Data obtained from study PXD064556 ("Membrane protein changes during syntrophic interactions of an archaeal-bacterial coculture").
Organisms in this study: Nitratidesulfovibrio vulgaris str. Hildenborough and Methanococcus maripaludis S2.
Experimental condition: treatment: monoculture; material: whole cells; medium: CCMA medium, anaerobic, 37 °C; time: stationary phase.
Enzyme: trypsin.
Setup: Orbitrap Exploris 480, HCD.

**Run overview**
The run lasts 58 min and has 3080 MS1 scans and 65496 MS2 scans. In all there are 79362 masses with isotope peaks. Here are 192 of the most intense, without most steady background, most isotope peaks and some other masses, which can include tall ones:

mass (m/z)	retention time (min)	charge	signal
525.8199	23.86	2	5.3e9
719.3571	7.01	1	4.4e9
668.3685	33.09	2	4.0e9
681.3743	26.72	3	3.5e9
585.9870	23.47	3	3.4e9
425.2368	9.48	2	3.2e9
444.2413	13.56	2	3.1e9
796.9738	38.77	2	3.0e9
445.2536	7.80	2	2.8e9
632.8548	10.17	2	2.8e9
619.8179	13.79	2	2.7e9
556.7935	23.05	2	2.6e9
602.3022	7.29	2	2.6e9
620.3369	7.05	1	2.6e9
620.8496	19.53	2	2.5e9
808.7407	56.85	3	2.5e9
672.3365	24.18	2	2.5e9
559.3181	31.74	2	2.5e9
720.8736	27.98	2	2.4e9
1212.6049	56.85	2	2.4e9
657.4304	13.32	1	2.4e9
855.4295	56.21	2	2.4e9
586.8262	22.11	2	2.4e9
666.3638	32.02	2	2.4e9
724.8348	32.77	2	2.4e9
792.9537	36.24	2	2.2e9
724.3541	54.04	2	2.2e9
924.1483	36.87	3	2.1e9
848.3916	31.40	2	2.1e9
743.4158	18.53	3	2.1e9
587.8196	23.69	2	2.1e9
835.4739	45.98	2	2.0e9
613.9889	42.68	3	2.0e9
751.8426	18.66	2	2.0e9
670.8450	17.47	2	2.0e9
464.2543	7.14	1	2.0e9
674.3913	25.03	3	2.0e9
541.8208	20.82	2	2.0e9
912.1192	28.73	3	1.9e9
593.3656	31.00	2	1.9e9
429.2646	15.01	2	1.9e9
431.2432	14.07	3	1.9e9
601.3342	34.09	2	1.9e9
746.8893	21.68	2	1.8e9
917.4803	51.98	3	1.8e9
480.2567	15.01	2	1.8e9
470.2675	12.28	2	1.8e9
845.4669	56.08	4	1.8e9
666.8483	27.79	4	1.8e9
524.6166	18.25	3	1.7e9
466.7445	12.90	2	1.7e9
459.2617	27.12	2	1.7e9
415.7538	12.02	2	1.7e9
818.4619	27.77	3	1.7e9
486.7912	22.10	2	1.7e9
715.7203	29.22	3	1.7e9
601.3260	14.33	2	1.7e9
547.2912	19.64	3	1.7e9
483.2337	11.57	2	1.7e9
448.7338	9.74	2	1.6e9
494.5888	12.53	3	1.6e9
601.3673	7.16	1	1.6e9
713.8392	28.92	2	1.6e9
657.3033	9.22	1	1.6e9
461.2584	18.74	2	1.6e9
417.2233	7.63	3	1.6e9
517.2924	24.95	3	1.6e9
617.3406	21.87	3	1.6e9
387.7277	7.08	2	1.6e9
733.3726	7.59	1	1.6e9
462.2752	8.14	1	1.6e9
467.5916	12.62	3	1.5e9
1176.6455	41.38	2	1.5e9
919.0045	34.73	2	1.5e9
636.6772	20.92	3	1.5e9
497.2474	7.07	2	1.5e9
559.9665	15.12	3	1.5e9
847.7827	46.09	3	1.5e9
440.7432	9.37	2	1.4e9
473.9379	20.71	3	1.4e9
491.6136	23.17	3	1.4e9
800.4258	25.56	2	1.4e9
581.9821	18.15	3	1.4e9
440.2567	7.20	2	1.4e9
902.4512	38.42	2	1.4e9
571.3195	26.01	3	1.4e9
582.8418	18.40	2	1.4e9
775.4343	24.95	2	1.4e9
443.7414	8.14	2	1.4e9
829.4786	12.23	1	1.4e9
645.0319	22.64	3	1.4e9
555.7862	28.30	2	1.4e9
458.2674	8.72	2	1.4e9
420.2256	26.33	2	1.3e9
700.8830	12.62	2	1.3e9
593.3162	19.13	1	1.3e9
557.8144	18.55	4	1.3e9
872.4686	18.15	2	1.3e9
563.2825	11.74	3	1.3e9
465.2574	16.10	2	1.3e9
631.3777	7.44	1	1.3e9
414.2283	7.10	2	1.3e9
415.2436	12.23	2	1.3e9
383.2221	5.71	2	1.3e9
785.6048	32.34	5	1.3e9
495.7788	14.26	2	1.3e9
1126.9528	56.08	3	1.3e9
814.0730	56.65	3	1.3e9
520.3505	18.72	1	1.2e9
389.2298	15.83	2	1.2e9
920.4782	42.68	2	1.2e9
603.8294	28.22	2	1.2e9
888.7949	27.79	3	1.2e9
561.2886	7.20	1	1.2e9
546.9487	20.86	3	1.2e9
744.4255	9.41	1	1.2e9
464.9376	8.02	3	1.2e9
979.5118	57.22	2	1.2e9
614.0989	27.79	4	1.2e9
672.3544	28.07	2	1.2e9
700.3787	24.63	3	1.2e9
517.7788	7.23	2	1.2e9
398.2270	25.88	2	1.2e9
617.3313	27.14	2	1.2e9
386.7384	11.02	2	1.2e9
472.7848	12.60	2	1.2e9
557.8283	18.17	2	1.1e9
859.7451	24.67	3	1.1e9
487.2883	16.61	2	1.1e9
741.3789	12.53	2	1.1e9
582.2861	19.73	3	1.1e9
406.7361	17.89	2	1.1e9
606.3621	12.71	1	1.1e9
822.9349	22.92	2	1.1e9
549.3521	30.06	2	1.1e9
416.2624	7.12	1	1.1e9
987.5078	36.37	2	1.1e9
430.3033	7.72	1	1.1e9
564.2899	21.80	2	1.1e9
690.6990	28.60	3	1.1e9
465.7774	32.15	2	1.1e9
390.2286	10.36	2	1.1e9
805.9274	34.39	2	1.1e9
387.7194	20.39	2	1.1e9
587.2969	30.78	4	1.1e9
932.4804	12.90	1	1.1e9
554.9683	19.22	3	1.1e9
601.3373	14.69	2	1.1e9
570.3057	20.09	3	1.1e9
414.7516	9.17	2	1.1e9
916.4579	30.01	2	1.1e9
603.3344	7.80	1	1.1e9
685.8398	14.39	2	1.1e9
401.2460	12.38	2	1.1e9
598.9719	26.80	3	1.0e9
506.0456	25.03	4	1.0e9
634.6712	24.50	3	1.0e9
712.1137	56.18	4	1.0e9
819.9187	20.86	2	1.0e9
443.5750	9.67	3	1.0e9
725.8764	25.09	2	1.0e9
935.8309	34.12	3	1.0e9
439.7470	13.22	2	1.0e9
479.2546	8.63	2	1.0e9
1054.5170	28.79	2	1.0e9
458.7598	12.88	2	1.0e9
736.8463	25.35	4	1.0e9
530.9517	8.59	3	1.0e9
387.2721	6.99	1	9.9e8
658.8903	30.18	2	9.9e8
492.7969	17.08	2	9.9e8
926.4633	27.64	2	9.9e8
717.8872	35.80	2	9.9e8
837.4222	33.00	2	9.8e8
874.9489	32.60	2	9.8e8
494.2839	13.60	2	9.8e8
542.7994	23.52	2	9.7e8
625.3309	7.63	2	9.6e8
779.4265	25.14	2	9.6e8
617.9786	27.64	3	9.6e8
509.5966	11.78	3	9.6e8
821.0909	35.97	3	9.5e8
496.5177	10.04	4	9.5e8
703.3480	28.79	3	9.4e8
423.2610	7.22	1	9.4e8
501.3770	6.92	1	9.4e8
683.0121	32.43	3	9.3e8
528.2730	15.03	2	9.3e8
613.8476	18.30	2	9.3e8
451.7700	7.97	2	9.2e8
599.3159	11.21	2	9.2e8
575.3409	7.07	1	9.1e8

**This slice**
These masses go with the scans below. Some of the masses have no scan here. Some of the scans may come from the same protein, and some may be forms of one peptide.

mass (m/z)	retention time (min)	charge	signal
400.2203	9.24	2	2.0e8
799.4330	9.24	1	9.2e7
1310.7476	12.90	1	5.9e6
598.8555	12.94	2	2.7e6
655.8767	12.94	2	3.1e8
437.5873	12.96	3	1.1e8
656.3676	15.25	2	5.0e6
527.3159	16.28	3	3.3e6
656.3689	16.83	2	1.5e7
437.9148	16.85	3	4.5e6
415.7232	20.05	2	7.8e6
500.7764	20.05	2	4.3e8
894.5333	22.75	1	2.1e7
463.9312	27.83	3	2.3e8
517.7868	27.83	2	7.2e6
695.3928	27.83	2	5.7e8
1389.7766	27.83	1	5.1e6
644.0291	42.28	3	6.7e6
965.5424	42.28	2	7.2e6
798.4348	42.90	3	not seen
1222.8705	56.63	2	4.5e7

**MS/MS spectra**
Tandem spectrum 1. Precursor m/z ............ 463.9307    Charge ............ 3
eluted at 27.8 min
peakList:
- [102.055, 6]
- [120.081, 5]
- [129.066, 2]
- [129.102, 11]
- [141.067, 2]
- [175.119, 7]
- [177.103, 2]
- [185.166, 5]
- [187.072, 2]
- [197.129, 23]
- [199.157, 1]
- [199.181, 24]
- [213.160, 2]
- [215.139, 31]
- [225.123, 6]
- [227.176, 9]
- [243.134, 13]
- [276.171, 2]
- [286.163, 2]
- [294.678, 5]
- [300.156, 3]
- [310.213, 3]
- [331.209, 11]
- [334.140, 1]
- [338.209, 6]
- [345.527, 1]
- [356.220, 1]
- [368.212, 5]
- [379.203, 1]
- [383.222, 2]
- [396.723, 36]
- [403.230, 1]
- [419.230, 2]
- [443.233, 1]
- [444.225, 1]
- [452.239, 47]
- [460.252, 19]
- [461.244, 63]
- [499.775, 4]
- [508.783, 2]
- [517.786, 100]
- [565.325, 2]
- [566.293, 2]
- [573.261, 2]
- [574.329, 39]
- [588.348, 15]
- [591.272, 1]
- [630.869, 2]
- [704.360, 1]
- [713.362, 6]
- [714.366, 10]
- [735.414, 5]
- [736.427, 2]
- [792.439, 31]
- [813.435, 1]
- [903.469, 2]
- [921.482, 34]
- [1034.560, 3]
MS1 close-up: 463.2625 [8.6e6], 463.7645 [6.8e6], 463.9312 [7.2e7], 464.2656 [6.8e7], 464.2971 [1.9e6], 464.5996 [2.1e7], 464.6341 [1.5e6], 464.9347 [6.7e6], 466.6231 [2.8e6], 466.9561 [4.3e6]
Peaks accounted for: 517.786 y(9)++, 461.244 y(8)++, 452.239 y(8)-H2O++, 574.329 y(10)++, 396.723 y(7)++, 921.482 y(8)+, 215.139 a(2)+, 792.439 y(7)+, 199.181 internal LI-CO, 460.252 y(4)+, 588.348 y(5)+, 243.134 b(2)+, 331.209 y(3)+, 227.176 internal LI, 175.119 y(1)+, 338.209 b(3)-H2O+, 225.123 b(2)-H2O+, 102.055 a(1)+, 120.081 Imm-F, 294.678 y(5)++, 735.414 y(6)+, 368.212 y(6)++, 1034.560 y(9)+, 300.156 internal IEG, 903.469 y(8)-H2O+, 630.869 y(11)++, 383.222 y(10)+++, 187.072 internal EG, 276.171 internal FK, 565.325 y(10)-H2O++, 508.783 y(9)-H2O++, 286.163 y(5)-NH3++, 356.220 b(3)+, 334.140 internal EGF, 345.527 y(9)+++
Proposed peptide: ELIIEGFKEGVR
Confidence: 99%
Alternative assignments: none
Source protein: Elongation factor 2 (fusA, Q6LXI2)

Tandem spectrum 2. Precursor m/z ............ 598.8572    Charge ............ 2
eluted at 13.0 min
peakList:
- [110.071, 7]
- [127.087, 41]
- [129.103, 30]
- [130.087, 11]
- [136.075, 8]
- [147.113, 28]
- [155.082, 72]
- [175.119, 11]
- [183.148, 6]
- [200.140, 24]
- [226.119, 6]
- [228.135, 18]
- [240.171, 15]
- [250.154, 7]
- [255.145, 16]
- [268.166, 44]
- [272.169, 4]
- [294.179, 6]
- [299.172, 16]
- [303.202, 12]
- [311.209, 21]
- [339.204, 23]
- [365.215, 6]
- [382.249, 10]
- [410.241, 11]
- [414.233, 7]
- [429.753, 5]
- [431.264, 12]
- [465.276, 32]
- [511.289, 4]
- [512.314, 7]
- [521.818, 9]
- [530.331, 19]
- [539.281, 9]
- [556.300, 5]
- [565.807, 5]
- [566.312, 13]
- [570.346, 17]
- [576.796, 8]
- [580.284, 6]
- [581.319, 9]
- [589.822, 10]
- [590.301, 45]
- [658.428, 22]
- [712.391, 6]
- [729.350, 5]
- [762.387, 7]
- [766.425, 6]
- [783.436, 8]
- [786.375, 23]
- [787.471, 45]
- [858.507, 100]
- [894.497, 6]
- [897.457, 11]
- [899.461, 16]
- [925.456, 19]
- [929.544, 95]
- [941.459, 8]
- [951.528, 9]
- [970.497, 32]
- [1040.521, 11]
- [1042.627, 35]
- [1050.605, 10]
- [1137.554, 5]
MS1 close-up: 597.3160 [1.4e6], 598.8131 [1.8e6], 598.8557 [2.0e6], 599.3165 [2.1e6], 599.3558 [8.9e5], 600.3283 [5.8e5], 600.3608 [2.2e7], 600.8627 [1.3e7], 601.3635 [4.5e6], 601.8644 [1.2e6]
Peaks accounted for: 858.507 y(8)+, 929.544 y(9)+, 155.082 b(2)+, 787.471 y(7)+, 268.166 b(3)+, 127.087 a(2)+, 1042.627 y(10)+, 465.276 y(9)++, 129.103 y(1)-H2O+, 147.113 y(1)+, 200.140 internal VQ-CO, 339.204 b(4)+, 658.428 y(6)+, 311.209 a(4)+, 530.331 y(5)+, 228.135 internal VQ, 570.346 y(11)++, 240.171 a(3)+, 431.264 y(4)+, 303.202 y(3)+, 130.087 y(1)-NH3+, 410.241 b(5)+, 1050.605 b(11)+, 382.249 a(5)+, 951.528 b(10)+, 539.281 b(6)+, 521.818 y(10)++, 250.154 b(3)-H2O+, 414.233 y(4)-NH3+, 429.753 y(8)++, 511.289 a(6)+
Proposed peptide: GPLAAEKVQGVK
Confidence: 99%
Alternative assignments: none
Source protein: Elongation factor 2 (fusA, Q6LXI2)

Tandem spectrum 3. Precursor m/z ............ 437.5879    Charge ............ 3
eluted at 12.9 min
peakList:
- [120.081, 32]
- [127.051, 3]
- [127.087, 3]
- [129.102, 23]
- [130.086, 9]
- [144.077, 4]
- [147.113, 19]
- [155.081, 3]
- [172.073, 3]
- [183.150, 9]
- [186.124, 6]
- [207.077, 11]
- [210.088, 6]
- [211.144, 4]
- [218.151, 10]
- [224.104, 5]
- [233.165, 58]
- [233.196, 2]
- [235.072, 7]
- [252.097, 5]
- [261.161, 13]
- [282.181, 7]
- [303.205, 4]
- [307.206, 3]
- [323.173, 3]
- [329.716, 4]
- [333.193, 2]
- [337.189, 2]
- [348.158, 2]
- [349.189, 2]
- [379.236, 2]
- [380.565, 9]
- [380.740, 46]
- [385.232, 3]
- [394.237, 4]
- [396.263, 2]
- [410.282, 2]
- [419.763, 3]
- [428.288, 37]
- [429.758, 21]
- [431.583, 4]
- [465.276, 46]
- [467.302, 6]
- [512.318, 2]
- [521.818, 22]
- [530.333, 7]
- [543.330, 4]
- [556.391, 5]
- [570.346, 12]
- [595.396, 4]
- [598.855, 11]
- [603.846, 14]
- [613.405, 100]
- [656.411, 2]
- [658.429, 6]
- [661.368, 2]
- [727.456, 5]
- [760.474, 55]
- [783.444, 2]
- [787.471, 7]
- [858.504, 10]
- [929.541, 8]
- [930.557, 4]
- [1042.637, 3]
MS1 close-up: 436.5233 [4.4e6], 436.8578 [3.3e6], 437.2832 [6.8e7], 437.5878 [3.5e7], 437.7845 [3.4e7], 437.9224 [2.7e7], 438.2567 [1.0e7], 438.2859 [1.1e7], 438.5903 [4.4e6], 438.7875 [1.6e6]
Against scan 2, the neutral mass is about 114.04 Da heavier. The two peak together, so the shorter may have broken off the longer in the ion source. The peaks in common include scan 2's y(7)+, y(8)+, y(8)++, y(9)+, y(9)++, y(10)+, y(10)++ and y(11)++.
Peaks accounted for: 465.276 y(9)++, 129.102 y(1)-H2O+, 521.818 y(10)++, 429.758 y(8)++, 147.113 y(1)+, 570.346 y(11)++, 598.855 y(12)++, 858.504 y(8)+, 130.086 y(1)-NH3+, 380.565 y(11)+++, 929.541 y(9)+, 787.471 y(7)+, 282.181 internal PLA, 530.333 y(5)+, 658.429 y(6)+, 252.097 b(3)-NH3+, 394.237 y(7)++, 431.583 precursor-H2O+++, 144.077 a(2)+, 329.716 y(6)++, 303.205 y(3)+, 385.232 y(7)-H2O++, 172.073 b(2)+, 1042.637 y(10)+
Proposed peptide: NGPLAAEKVQGVK
Confidence: 99%
Alternative assignments: none
Source protein: Elongation factor 2 (fusA, Q6LXI2)
Looks chimeric with: LFGKPIAK, charge 2, m/z 437.28; its peaks: 218.151 y(2)+, 261.161 b(2)+, 428.288 y(4)+, 543.330 b(5)+, 613.405 y(6)+, 656.411 b(6)+, 727.456 b(7)+, 760.474 y(7)+

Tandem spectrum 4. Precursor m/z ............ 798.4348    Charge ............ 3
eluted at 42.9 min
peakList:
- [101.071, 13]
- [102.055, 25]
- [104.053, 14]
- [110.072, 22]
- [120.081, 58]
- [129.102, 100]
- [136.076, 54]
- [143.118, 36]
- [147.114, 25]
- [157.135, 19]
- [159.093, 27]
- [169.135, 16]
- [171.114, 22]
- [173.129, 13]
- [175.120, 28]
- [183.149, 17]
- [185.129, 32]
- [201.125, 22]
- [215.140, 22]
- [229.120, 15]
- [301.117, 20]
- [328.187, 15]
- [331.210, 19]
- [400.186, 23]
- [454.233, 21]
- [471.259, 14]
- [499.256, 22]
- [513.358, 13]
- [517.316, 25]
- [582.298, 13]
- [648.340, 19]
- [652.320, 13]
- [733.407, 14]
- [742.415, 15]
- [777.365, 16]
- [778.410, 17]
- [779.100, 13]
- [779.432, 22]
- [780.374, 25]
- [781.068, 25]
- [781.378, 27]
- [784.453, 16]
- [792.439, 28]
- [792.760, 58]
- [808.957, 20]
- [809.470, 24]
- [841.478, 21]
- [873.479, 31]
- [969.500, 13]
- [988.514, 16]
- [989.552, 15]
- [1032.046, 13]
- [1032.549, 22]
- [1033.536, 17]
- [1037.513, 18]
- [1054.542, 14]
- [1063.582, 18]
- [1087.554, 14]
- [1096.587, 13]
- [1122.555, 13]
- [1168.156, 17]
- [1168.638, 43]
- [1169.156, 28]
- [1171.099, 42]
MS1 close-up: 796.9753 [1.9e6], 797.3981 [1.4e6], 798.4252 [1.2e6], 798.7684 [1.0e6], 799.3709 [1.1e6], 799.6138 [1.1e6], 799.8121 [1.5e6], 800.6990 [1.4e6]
Peaks accounted for: nothing assigned
Proposed peptide: not identified

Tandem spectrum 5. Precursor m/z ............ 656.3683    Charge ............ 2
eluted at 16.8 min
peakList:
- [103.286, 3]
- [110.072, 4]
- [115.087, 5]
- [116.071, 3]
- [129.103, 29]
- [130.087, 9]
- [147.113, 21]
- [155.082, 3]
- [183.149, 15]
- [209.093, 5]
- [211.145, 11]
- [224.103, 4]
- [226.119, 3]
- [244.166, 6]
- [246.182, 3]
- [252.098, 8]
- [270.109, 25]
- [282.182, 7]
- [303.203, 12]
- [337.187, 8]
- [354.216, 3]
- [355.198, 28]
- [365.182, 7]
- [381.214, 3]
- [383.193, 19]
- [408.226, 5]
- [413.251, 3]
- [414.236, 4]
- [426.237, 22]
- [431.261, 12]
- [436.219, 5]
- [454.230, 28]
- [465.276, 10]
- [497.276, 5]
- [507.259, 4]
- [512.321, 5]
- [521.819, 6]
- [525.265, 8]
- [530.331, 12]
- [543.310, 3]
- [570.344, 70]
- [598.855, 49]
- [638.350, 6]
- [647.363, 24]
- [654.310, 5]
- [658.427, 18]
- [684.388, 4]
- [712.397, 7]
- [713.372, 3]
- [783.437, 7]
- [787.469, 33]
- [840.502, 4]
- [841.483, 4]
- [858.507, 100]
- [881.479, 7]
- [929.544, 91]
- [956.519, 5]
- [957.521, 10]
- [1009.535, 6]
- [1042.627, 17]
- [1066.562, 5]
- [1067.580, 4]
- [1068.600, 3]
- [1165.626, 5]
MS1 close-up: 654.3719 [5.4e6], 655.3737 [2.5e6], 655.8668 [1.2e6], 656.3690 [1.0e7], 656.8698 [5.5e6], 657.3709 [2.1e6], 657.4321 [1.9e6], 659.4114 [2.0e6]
Relative to scan 3, the neutral mass is about 0.98 Da heavier. Shared peaks include scan 3's y(7)+, y(8)+, y(9)+, y(9)++, y(10)+, y(10)++, y(11)++ and y(12)++.
Peaks accounted for: 858.507 y(8)+, 929.544 y(9)+, 570.344 y(11)++, 598.855 y(12)++, 787.469 y(7)+, 129.103 y(1)-H2O+, 355.198 a(4)+, 454.230 b(5)+, 270.109 b(3)+, 647.363 precursor-H2O++, 426.237 a(5)+, 147.113 y(1)+, 383.193 b(4)+, 658.427 y(6)+, 1042.627 y(10)+, 183.149 internal PL-CO, 431.261 y(4)+, 530.331 y(5)+, 303.203 y(3)+, 211.145 internal PL, 465.276 y(9)++, 130.087 y(1)-NH3+, 525.265 b(6)+, 252.098 b(3)-H2O+, 282.182 internal PLA, 365.182 b(4)-H2O+, 881.479 b(9)+, 521.819 y(10)++, 1009.535 b(10)+, 654.310 b(7)+, 497.276 a(6)+, 1066.562 b(11)+, 1165.626 b(12)+, 436.219 b(5)-H2O+, 507.259 b(6)-H2O+, 414.236 y(4)-NH3+, 840.502 y(8)-H2O+, 841.483 y(8)-NH3+, 155.082 internal GP, 413.251 y(4)-H2O+, 246.182 y(2)+
Proposed peptide: N(deam)GPLAAEKVQGVK
Confidence: 99%
Alternative assignments: none
Source protein: Elongation factor 2 (fusA, Q6LXI2)

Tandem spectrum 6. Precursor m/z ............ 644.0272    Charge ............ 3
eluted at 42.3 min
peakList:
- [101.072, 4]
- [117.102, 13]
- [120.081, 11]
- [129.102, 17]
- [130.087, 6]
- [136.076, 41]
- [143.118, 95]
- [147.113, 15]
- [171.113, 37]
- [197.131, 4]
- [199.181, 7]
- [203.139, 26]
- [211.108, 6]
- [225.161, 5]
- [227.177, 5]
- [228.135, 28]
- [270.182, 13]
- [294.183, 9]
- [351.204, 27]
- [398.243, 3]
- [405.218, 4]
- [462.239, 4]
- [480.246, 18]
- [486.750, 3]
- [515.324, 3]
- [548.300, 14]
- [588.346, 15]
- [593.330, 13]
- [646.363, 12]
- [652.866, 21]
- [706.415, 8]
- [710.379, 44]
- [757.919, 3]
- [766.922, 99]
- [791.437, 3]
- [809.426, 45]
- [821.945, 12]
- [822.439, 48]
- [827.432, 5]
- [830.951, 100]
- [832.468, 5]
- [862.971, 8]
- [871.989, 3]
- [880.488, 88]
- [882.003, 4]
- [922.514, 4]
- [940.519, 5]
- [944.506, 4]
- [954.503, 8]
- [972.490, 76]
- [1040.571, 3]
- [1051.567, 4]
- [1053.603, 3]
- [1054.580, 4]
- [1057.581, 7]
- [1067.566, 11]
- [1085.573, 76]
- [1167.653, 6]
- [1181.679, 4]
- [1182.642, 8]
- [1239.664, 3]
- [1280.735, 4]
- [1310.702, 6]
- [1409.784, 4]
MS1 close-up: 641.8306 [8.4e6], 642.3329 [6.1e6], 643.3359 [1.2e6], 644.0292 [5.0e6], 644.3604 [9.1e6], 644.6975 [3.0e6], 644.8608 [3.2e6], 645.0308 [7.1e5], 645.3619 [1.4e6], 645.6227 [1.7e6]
Peaks accounted for: 830.951 y(14)++, 766.922 y(13)++, 143.118 a(2)+, 880.488 y(15)++, 822.439 y(14)-NH3++, 710.379 y(12)++, 171.113 b(2)+, 228.135 internal VQ, 351.204 y(3)+, 652.866 y(11)++, 480.246 y(4)+, 129.102 y(1)-H2O+, 147.113 y(1)+, 588.346 y(10)++, 270.182 b(3)+, 593.330 y(5)+, 821.945 y(14)-H2O++, 120.081 Imm-F, 294.183 y(2)+, 706.415 y(6)+, 199.181 internal LI-CO, 130.087 y(1)-NH3+, 227.177 internal LI, 462.239 y(4)-H2O+, 101.072 Imm-Q, 398.243 b(4)+, 757.919 y(13)-H2O++
Proposed peptide: GIVQLDEARELIIEGFK
Confidence: 99%
Alternative assignments: none
Source protein: Elongation factor 2 (fusA, Q6LXI2)

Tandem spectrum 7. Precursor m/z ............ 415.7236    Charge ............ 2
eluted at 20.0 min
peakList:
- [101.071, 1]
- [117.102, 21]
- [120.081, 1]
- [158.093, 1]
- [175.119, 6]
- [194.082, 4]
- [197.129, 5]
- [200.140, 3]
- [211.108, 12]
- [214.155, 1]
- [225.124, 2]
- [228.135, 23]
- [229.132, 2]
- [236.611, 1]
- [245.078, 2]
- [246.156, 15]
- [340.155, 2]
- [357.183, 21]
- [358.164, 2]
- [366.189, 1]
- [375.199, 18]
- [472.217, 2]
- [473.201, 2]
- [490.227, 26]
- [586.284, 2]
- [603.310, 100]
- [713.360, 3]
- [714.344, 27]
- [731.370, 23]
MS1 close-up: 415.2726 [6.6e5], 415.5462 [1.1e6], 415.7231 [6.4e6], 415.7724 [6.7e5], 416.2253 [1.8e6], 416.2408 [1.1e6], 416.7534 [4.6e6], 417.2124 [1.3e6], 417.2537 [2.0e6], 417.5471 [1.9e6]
Peaks accounted for: 603.310 y(5)+, 714.344 y(6)-NH3+, 490.227 y(4)+, 731.370 y(6)+, 228.135 b(2)+, 375.199 y(3)+, 246.156 y(2)+, 211.108 b(2)-NH3+, 175.119 y(1)+, 200.140 a(2)+, 713.360 y(6)-H2O+, 586.284 y(5)-NH3+, 229.132 y(2)-NH3+, 245.078 internal DE, 358.164 internal LDE, 472.217 y(4)-H2O+, 473.201 y(4)-NH3+, 366.189 y(6)++, 158.093 y(1)-NH3+, 101.071 Imm-Q, 236.611 y(4)-H2O++
Proposed peptide: VQLDEAR
Confidence: 99%
Alternative assignments: none
Source protein: Elongation factor 2 (fusA, Q6LXI2)

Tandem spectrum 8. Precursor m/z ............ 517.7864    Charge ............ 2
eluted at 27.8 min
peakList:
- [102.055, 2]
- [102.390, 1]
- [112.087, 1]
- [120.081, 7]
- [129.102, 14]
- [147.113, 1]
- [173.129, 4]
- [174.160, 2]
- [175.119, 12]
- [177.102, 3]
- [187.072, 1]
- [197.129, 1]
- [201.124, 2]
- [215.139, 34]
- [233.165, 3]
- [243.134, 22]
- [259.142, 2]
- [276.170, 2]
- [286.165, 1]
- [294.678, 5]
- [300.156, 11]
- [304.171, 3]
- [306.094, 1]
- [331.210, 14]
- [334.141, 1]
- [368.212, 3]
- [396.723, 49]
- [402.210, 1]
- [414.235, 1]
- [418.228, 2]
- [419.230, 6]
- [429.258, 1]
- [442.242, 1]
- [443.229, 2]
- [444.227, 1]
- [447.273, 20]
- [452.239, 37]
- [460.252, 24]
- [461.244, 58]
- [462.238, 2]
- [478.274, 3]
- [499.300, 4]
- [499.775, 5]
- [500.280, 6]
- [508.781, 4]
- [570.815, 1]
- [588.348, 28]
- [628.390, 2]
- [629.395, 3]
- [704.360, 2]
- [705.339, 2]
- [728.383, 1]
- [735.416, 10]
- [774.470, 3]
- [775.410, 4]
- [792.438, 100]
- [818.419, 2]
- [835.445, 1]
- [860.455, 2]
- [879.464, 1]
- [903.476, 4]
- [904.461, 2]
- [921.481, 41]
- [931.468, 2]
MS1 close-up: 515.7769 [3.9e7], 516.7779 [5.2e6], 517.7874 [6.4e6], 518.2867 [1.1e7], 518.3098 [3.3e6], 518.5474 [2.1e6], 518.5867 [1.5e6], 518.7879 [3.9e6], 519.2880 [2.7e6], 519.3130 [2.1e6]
Compared with scan 1, this peptide measures about 355.21 Da lighter. The two peak together, so the shorter may have broken off the longer in the ion source. Shared peaks include scan 1's y(5)+, y(5)++, y(6)+, y(6)++, y(7)+, y(7)++, y(8)+ and y(8)++.
Peaks accounted for: 792.438 y(7)+, 461.244 y(8)++, 396.723 y(7)++, 921.481 y(8)+, 452.239 y(8)-H2O++, 215.139 a(2)+, 588.348 y(5)+, 460.252 y(4)+, 243.134 b(2)+, 331.210 y(3)+, 175.119 y(1)+, 300.156 b(3)+, 735.416 y(6)+, 120.081 Imm-F, 294.678 y(5)++, 903.476 y(8)-H2O+, 508.781 precursor-H2O++, 775.410 y(7)-NH3+, 368.212 y(6)++, 102.055 Imm-E, 904.461 y(8)-NH3+, 704.360 b(6)+, 276.170 internal FK, 860.455 b(8)+, 462.238 internal EGFK, 443.229 y(4)-NH3+, 442.242 y(4)-H2O+, 286.165 y(5)-NH3++, 187.072 internal EG, 414.235 internal KEGV, 334.141 internal EGF, 112.087 Imm-R-NH3
Proposed peptide: IEGFKEGVR
Confidence: 99%
Alternative assignments: none
Source protein: Elongation factor 2 (fusA, Q6LXI2)

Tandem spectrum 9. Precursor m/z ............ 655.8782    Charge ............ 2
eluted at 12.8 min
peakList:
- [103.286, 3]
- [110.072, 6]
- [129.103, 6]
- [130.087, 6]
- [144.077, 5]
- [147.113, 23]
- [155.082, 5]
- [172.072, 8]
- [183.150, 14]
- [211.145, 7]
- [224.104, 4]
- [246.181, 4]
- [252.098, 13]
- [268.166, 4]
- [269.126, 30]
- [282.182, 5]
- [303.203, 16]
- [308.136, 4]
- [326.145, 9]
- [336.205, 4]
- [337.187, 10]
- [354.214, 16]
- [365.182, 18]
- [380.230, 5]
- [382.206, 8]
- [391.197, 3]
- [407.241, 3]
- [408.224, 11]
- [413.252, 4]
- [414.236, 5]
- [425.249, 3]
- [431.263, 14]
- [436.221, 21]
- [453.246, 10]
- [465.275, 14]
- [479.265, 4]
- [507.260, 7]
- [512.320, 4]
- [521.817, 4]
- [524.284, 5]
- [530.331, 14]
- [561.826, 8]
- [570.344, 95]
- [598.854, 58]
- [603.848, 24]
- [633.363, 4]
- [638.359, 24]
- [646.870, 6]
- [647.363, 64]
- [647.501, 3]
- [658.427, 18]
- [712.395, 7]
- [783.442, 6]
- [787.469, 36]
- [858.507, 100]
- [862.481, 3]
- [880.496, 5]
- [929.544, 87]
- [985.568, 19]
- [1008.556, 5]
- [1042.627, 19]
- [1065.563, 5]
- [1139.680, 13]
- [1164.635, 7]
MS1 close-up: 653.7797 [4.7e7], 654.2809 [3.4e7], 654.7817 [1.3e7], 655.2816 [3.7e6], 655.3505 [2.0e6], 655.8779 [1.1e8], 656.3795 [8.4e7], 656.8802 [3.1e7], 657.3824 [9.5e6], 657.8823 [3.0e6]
The same neutral mass as scan 3, at another charge and at about the same time. The peaks in common include scan 3's y(7)+, y(8)+, y(9)+, y(9)++, y(10)+, y(10)++, y(11)++ and y(12)++.
Peaks accounted for: 858.507 y(8)+, 570.344 y(11)++, 929.544 y(9)+, 647.363 precursor-NH3++, 598.854 y(12)++, 787.469 y(7)+, 269.126 b(3)+, 147.113 y(1)+, 436.221 b(5)-NH3+, 1042.627 y(10)+, 365.182 b(4)-NH3+, 658.427 y(6)+, 354.214 a(4)+, 303.203 y(3)+, 465.275 y(9)++, 431.263 y(4)+, 530.331 y(5)+, 183.150 internal PL-CO, 252.098 b(3)-NH3+, 1139.680 y(11)+, 453.246 b(5)+, 172.072 b(2)+, 382.206 b(4)+, 561.826 y(11)-NH3++, 211.145 internal PL, 1164.635 b(12)+, 507.260 b(6)-NH3+, 646.870 precursor-H2O++, 129.103 y(1)-H2O+, 130.087 y(1)-NH3+, 524.284 b(6)+, 880.496 b(9)+, 155.082 internal GP, 414.236 y(4)-NH3+, 1065.563 b(11)+, 1008.556 b(10)+, 282.182 internal PLA, 144.077 a(2)+, 521.817 y(10)++, 413.252 y(4)-H2O+, 268.166 internal GPL, 246.181 y(2)+, 862.481 b(9)-H2O+, 425.249 a(5)+
Proposed peptide: NGPLAAEKVQGVK
Confidence: 99%
Alternative assignments: none
Source protein: Elongation factor 2 (fusA, Q6LXI2)

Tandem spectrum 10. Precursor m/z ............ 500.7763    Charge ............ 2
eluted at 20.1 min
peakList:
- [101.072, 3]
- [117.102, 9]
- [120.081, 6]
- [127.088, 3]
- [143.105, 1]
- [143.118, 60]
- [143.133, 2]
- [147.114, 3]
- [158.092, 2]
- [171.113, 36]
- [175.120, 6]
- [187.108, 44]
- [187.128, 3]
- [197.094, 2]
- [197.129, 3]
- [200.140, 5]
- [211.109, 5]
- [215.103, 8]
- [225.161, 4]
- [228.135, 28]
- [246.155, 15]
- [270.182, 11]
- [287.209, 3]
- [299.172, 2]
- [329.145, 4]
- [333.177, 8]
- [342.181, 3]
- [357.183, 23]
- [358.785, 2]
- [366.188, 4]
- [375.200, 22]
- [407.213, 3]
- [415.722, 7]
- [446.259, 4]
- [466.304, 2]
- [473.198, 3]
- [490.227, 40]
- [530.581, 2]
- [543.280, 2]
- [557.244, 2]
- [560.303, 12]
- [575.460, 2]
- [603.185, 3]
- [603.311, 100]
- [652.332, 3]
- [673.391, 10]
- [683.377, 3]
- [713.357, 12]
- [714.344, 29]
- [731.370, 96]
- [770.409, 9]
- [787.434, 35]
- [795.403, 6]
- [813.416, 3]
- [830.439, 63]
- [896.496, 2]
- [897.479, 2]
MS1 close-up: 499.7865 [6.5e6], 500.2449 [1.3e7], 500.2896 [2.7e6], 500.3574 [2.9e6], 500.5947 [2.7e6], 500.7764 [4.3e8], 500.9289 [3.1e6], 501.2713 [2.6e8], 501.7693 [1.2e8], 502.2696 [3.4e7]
Against scan 7, this peptide measures about 170.11 Da heavier. The two peak together, so the shorter may have broken off the longer in the ion source. Recurring here: that scan's y(1)+, y(2)+, y(3)+, y(4)+, y(5)+, y(6)+ and y(6)++.
Peaks accounted for: 603.311 y(5)+, 731.370 y(6)+, 830.439 y(7)+, 143.118 a(2)+, 490.227 y(4)+, 171.113 b(2)+, 714.344 y(6)-NH3+, 228.135 internal VQ, 375.200 y(3)+, 246.155 y(2)+, 713.357 y(6)-H2O+, 270.182 b(3)+, 415.722 y(7)++, 175.120 y(1)+, 200.140 internal VQ-CO, 366.188 y(6)++, 407.213 y(7)-NH3++, 101.072 Imm-Q, 473.198 y(4)-NH3+, 813.416 y(7)-NH3+, 158.092 y(1)-NH3+
Proposed peptide: GIVQLDEAR
Confidence: 99%
Alternative assignments: none
Source protein: Elongation factor 2 (fusA, Q6LXI2)
Looks chimeric with: DVNINIGEK, charge 2, m/z 501.27; its peaks: 147.114 y(1)+, 215.103 b(2)+, 329.145 b(3)+, 333.177 y(3)+, 446.259 y(4)+, 560.303 y(5)+, 673.391 y(6)+, 787.434 y(7)+

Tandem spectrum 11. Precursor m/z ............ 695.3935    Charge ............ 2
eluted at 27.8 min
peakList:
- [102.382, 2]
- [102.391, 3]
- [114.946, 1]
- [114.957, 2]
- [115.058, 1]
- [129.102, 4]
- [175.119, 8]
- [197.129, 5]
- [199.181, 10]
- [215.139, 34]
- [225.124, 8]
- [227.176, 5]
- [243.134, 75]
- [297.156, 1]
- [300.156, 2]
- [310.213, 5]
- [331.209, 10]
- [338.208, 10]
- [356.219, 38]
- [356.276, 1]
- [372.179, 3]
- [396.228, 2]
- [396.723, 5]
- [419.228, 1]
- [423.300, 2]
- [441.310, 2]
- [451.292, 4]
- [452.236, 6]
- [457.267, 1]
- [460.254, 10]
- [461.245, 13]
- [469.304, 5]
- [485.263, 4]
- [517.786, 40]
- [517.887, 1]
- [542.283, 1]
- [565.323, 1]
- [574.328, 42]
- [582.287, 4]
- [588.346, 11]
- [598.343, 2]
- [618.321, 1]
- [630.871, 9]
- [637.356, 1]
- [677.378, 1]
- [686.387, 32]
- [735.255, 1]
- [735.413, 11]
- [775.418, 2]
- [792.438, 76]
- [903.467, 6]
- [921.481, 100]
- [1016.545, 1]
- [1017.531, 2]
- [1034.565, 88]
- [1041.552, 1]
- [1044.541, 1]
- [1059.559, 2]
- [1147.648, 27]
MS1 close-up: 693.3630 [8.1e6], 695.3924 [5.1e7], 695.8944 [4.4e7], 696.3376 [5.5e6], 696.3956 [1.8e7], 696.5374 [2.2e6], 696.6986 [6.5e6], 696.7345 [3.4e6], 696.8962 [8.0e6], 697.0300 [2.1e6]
Same neutral mass as scan 1, at another charge and at about the same time. The peaks in common include that scan's y(7)+, y(7)++, y(8)+, y(8)++, y(9)+, y(9)++, y(10)++ and y(11)++.
Peaks accounted for: 921.481 y(8)+, 1034.565 y(9)+, 792.438 y(7)+, 243.134 b(2)+, 574.328 y(10)++, 517.786 y(9)++, 356.219 b(3)+, 215.139 a(2)+, 686.387 precursor-H2O++, 1147.648 y(10)+, 461.245 y(8)++, 735.413 y(6)+, 588.346 y(5)+, 331.209 y(3)+, 338.208 b(3)-H2O+, 460.254 y(4)+, 199.181 internal LI-CO, 630.871 y(11)++, 225.124 b(2)-H2O+, 175.119 y(1)+, 903.467 y(8)-H2O+, 452.236 y(8)-H2O++, 227.176 internal LI, 469.304 b(4)+, 396.723 y(7)++, 451.292 b(4)-H2O+, 441.310 a(4)+, 775.418 y(7)-NH3+, 1017.531 y(9)-NH3+, 598.343 b(5)+, 300.156 internal IEG, 1016.545 y(9)-H2O+, 637.356 b(6)-H2O+, 565.323 y(10)-H2O++
Proposed peptide: ELIIEGFKEGVR
Confidence: 99%
Alternative assignments: none
Source protein: Elongation factor 2 (fusA, Q6LXI2)

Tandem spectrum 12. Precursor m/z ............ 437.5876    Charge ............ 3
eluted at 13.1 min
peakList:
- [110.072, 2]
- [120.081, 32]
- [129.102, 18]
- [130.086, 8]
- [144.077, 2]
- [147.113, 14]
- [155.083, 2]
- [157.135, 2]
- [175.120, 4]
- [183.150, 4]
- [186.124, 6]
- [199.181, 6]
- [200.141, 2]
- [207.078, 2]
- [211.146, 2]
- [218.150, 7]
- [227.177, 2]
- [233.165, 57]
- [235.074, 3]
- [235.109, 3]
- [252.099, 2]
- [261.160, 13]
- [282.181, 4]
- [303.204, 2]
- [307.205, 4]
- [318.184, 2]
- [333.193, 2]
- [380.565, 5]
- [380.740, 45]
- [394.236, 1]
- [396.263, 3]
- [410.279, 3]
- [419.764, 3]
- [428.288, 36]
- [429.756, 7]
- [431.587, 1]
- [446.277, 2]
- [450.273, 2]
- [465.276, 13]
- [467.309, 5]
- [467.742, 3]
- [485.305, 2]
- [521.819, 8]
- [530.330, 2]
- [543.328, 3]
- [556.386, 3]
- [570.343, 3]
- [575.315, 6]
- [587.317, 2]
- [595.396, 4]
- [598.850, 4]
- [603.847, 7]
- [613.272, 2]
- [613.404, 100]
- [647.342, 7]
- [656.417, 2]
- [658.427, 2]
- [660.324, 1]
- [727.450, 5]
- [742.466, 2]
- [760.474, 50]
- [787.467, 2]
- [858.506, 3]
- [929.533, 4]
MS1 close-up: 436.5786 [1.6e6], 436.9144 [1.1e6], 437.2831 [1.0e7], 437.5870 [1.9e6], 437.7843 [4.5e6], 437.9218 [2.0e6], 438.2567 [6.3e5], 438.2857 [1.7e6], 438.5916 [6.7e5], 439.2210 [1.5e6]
The same neutral mass as scan 9, in a different charge state and at about the same time. Shared peaks include that scan's y(6)+, y(7)+, y(8)+, y(9)+, y(9)++, y(10)++, y(11)++ and y(12)++.
Peaks accounted for: 129.102 y(1)-H2O+, 147.113 y(1)+, 465.276 y(9)++, 130.086 y(1)-NH3+, 521.819 y(10)++, 429.756 y(8)++, 380.565 y(11)+++, 929.533 y(9)+, 598.850 y(12)++, 570.343 y(11)++, 858.506 y(8)+, 530.330 y(5)+, 658.427 y(6)+, 787.467 y(7)+, 144.077 a(2)+, 303.204 y(3)+, 252.099 b(3)-NH3+, 394.236 y(7)++, 431.587 precursor-H2O+++
Proposed peptide: NGPLAAEKVQGVK
Confidence: 90%
Alternative assignments: none
Source protein: Elongation factor 2 (fusA, Q6LXI2)
Looks chimeric with: LFGKPIAK, charge 2, m/z 437.28; its peaks: 218.150 y(2)+, 261.160 b(2)+, 318.184 b(3)+, 428.288 y(4)+, 446.277 b(4)+, 543.328 b(5)+, 556.386 y(5)+, 613.404 y(6)+, 656.417 b(6)+, 727.450 b(7)+, 760.474 y(7)+

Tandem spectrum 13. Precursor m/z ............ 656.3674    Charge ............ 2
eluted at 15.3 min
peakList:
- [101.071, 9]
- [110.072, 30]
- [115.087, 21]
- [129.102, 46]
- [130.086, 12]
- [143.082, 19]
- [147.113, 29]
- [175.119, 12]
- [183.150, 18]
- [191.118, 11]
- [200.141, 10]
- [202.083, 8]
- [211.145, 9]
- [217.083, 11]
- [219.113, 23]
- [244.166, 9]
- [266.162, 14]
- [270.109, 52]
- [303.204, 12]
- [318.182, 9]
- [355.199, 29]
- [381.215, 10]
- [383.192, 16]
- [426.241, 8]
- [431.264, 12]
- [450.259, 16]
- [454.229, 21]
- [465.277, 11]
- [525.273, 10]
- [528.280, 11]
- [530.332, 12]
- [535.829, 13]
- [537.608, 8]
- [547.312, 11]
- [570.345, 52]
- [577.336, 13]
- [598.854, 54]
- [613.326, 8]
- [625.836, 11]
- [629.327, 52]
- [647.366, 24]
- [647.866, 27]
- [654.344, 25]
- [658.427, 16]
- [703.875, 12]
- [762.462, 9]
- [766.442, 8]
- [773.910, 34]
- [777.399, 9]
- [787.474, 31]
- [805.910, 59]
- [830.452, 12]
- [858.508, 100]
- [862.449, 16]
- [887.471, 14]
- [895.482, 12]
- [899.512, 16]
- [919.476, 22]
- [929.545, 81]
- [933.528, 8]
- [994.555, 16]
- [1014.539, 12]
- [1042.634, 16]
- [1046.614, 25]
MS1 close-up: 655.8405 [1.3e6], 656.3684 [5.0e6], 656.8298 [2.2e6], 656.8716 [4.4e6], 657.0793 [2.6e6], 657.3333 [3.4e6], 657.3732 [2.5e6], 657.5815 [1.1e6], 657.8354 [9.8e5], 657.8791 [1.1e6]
Same precursor as scan 5, but 2 min earlier. Shared peaks include scan 5's y(6)+, y(7)+, y(8)+, y(9)+, y(9)++, y(10)+, y(11)++ and y(12)++.
Peaks accounted for: 858.508 y(8)+, 929.545 y(9)+, 598.854 y(12)++, 270.109 b(3)+, 570.345 y(11)++, 129.102 y(1)-H2O+, 787.474 y(7)+, 355.199 a(4)+, 147.113 y(1)+, 647.866 precursor-NH3++, 647.366 precursor-H2O++, 454.229 b(5)+, 115.087 internal AA-CO, 143.082 internal AA, 183.150 internal PL-CO, 658.427 y(6)+, 1042.634 y(10)+, 383.192 b(4)+, 530.332 y(5)+, 431.264 y(4)+, 130.086 y(1)-NH3+, 303.204 y(3)+, 465.277 y(9)++, 525.273 b(6)+, 101.071 Imm-Q, 211.145 internal PL
Proposed peptide: N(deam)GPLAAEKVQGVK
Confidence: 99%
Alternative assignments: none
Source protein: Elongation factor 2 (fusA, Q6LXI2)

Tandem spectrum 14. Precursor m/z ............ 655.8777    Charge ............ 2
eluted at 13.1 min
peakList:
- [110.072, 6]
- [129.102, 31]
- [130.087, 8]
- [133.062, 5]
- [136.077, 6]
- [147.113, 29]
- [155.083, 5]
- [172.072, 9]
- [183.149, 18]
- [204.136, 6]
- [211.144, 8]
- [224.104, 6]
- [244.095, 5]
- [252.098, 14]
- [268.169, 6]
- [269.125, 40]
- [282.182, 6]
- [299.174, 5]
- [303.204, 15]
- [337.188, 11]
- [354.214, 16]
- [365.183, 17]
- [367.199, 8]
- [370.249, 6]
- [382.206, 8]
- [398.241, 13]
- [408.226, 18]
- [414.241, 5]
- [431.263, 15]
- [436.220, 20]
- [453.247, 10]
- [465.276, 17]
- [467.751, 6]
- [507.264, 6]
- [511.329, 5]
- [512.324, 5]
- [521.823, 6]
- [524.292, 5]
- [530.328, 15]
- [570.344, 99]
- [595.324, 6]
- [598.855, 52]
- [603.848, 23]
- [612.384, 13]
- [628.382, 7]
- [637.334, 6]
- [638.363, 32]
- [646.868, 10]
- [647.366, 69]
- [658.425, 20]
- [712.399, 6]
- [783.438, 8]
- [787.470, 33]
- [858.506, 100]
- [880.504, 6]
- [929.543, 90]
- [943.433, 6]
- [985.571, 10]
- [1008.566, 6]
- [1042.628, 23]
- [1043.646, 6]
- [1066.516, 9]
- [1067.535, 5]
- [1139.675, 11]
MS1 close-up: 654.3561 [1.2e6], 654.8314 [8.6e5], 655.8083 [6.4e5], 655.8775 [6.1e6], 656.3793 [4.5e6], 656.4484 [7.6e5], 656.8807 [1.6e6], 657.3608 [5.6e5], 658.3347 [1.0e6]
Same neutral mass as scan 12, at another charge and at about the same time. The peaks in common include scan 12's y(6)+, y(7)+, y(8)+, y(9)+, y(9)++, y(10)++, y(11)++ and y(12)++.
Peaks accounted for: 858.506 y(8)+, 570.344 y(11)++, 929.543 y(9)+, 647.366 precursor-NH3++, 598.855 y(12)++, 269.125 b(3)+, 787.470 y(7)+, 129.102 y(1)-H2O+, 147.113 y(1)+, 1042.628 y(10)+, 658.425 y(6)+, 436.220 b(5)-NH3+, 183.149 internal PL-CO, 465.276 y(9)++, 365.183 b(4)-NH3+, 354.214 a(4)+, 530.328 y(5)+, 303.204 y(3)+, 431.263 y(4)+, 252.098 b(3)-NH3+, 1139.675 y(11)+, 646.868 precursor-H2O++, 453.247 b(5)+, 172.072 b(2)+, 211.144 internal PL, 130.087 y(1)-NH3+, 382.206 b(4)+, 282.182 internal PLA, 521.823 y(10)++, 155.083 internal GP
Proposed peptide: NGPLAAEKVQGVK
Confidence: 99%
Alternative assignments: none
Source protein: Elongation factor 2 (fusA, Q6LXI2)

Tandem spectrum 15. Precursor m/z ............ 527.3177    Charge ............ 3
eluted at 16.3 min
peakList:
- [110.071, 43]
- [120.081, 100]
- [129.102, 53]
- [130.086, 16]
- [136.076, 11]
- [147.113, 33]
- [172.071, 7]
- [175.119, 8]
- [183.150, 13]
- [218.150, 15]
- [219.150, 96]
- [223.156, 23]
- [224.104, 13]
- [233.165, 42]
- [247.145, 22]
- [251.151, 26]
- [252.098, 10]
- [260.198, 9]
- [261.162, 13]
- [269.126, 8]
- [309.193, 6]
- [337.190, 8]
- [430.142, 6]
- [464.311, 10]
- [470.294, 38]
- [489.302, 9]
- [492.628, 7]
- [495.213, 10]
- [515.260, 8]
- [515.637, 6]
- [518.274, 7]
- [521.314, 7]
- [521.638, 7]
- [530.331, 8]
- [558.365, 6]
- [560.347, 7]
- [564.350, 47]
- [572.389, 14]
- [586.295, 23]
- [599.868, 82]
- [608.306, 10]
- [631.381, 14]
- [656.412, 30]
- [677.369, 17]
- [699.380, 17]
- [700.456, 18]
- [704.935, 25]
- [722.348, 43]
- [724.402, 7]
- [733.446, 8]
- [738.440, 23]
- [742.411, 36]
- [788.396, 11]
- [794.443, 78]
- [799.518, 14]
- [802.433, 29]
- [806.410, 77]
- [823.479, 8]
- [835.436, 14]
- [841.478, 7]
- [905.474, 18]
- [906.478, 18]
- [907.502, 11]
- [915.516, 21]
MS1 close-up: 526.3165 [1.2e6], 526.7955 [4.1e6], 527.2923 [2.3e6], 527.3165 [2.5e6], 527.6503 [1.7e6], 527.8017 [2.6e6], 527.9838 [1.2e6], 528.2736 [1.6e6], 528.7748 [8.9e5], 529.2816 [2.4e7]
Against scan 3, this peptide measures about 269.19 Da heavier. The peaks in common include that scan's b(2)+. Shifted by that mass, divided by the ion's charge: that scan's y(3)+ to 572.389 (y(5)+ here), y(5)+ to 799.518 (y(7)+ here), y(6)++ to 464.311 (y(8)++ here), y(8)++ to 564.350 (y(10)++ here), y(9)++ to 599.868 (y(11)++ here).
Peaks accounted for: 599.868 y(11)++, 564.350 y(10)++, 470.294 y(13)+++, 656.412 y(12)++, 704.935 y(13)++, 700.456 y(6)+, 799.518 y(7)+, 572.389 y(5)+, 464.311 y(8)++, 252.098 b(3)-NH3+, 489.302 y(14)+++, 269.126 b(3)+, 175.119 y(1)+, 733.446 y(14)++, 521.638 precursor-NH3+++, 521.314 precursor-H2O+++, 172.071 b(2)+
Proposed peptide: NGPLAAEKVQGVKIR
Confidence: 99%
Alternative assignments: none
Source protein: Elongation factor 2 (fusA, Q6LXI2)
Looks chimeric with: HLEDLNIAK, charge 2, m/z 526.79; its peaks: 147.113 y(1)+, 218.150 y(2)+, 251.151 b(2)+, 558.365 y(5)+, 608.306 b(5)+, 722.348 b(6)+, 802.433 y(7)+, 835.436 b(7)+, 915.516 y(8)+

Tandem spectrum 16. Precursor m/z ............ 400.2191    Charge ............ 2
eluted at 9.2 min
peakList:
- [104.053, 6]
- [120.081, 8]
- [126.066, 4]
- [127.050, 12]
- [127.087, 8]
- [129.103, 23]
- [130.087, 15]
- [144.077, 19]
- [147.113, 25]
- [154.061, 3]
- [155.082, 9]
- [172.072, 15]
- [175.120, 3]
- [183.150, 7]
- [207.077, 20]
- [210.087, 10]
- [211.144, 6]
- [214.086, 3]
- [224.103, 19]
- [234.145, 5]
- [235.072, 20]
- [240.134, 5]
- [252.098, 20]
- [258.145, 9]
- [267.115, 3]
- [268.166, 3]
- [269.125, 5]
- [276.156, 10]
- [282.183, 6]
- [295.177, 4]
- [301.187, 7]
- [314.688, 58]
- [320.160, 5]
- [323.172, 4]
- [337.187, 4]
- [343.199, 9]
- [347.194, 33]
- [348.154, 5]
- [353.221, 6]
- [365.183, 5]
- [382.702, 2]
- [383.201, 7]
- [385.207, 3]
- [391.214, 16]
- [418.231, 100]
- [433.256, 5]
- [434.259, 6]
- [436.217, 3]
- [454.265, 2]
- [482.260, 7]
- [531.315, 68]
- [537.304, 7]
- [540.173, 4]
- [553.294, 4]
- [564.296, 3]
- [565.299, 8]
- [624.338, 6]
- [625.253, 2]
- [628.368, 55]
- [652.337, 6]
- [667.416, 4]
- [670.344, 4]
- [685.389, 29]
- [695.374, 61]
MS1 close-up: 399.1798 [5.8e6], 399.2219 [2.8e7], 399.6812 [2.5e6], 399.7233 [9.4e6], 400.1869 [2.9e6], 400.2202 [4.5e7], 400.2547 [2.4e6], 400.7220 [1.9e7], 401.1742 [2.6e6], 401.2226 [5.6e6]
Compared with scan 14, this peptide measures about 511.32 Da lighter. Recurring here: scan 14's b(2)+, b(3)+ and y(1)+. Moved by the same mass: scan 14's y(7)+ to 276.156 (y(2)+ here), y(8)+ to 347.194 (y(3)+ here), y(9)+ to 418.231 (y(4)+ here), y(10)+ to 531.315 (y(5)+ here), y(11)+ to 628.368 (y(6)+ here).
Peaks accounted for: 418.231 y(4)+, 531.315 y(5)+, 314.688 y(6)++, 628.368 y(6)+, 347.194 y(3)+, 685.389 y(7)+, 147.113 y(1)+, 129.103 y(1)-H2O+, 252.098 b(3)-NH3+, 144.077 a(2)+, 391.214 precursor-H2O++, 172.072 b(2)+, 130.087 y(1)-NH3+, 276.156 y(2)+, 258.145 y(2)-H2O+, 155.082 internal GP, 343.199 y(7)++, 127.087 internal GP-CO, 183.150 internal PL-CO, 482.260 internal PLAAE, 211.144 internal PL, 353.221 internal PLAA, 282.183 internal PLA, 269.125 b(3)+, 365.183 b(4)-NH3+, 268.166 internal GPL, 154.061 b(2)-H2O+, 385.207 internal LAAE, 436.217 b(5)-NH3+
Proposed peptide: NGPLAAEK
Confidence: 99%
Alternative assignments: none
Source protein: Elongation factor 2 (fusA, Q6LXI2)

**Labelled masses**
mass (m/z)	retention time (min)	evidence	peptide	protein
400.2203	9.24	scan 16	NGPLAAEK	fusA
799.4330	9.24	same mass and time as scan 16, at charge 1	NGPLAAEK	fusA
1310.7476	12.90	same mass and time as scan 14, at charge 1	NGPLAAEKVQGVK	fusA
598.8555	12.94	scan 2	GPLAAEKVQGVK	fusA
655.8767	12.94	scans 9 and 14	NGPLAAEKVQGVK	fusA
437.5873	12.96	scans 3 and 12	NGPLAAEKVQGVK	fusA
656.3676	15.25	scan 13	N(deam)GPLAAEKVQGVK	fusA
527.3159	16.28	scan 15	NGPLAAEKVQGVKIR	fusA
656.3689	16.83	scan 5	N(deam)GPLAAEKVQGVK	fusA
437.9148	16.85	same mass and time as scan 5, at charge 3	N(deam)GPLAAEKVQGVK	fusA
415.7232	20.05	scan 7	VQLDEAR	fusA
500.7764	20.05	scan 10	GIVQLDEAR	fusA
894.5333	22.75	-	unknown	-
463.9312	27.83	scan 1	ELIIEGFKEGVR	fusA
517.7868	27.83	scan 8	IEGFKEGVR	fusA
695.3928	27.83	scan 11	ELIIEGFKEGVR	fusA
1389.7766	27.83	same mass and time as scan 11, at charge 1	ELIIEGFKEGVR	fusA
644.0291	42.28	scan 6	GIVQLDEARELIIEGFK	fusA
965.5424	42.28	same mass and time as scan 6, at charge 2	GIVQLDEARELIIEGFK	fusA
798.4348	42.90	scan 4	unknown	-
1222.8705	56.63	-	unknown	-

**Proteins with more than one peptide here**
- Scans 1, 2, 3, 5, 6, 7, 8, 9, 10, 11, 12, 13, 14, 15 and 16: 9 peptides of Elongation factor 2 (fusA, Q6LXI2). These scans cover residues 556-591 of its 727 residues.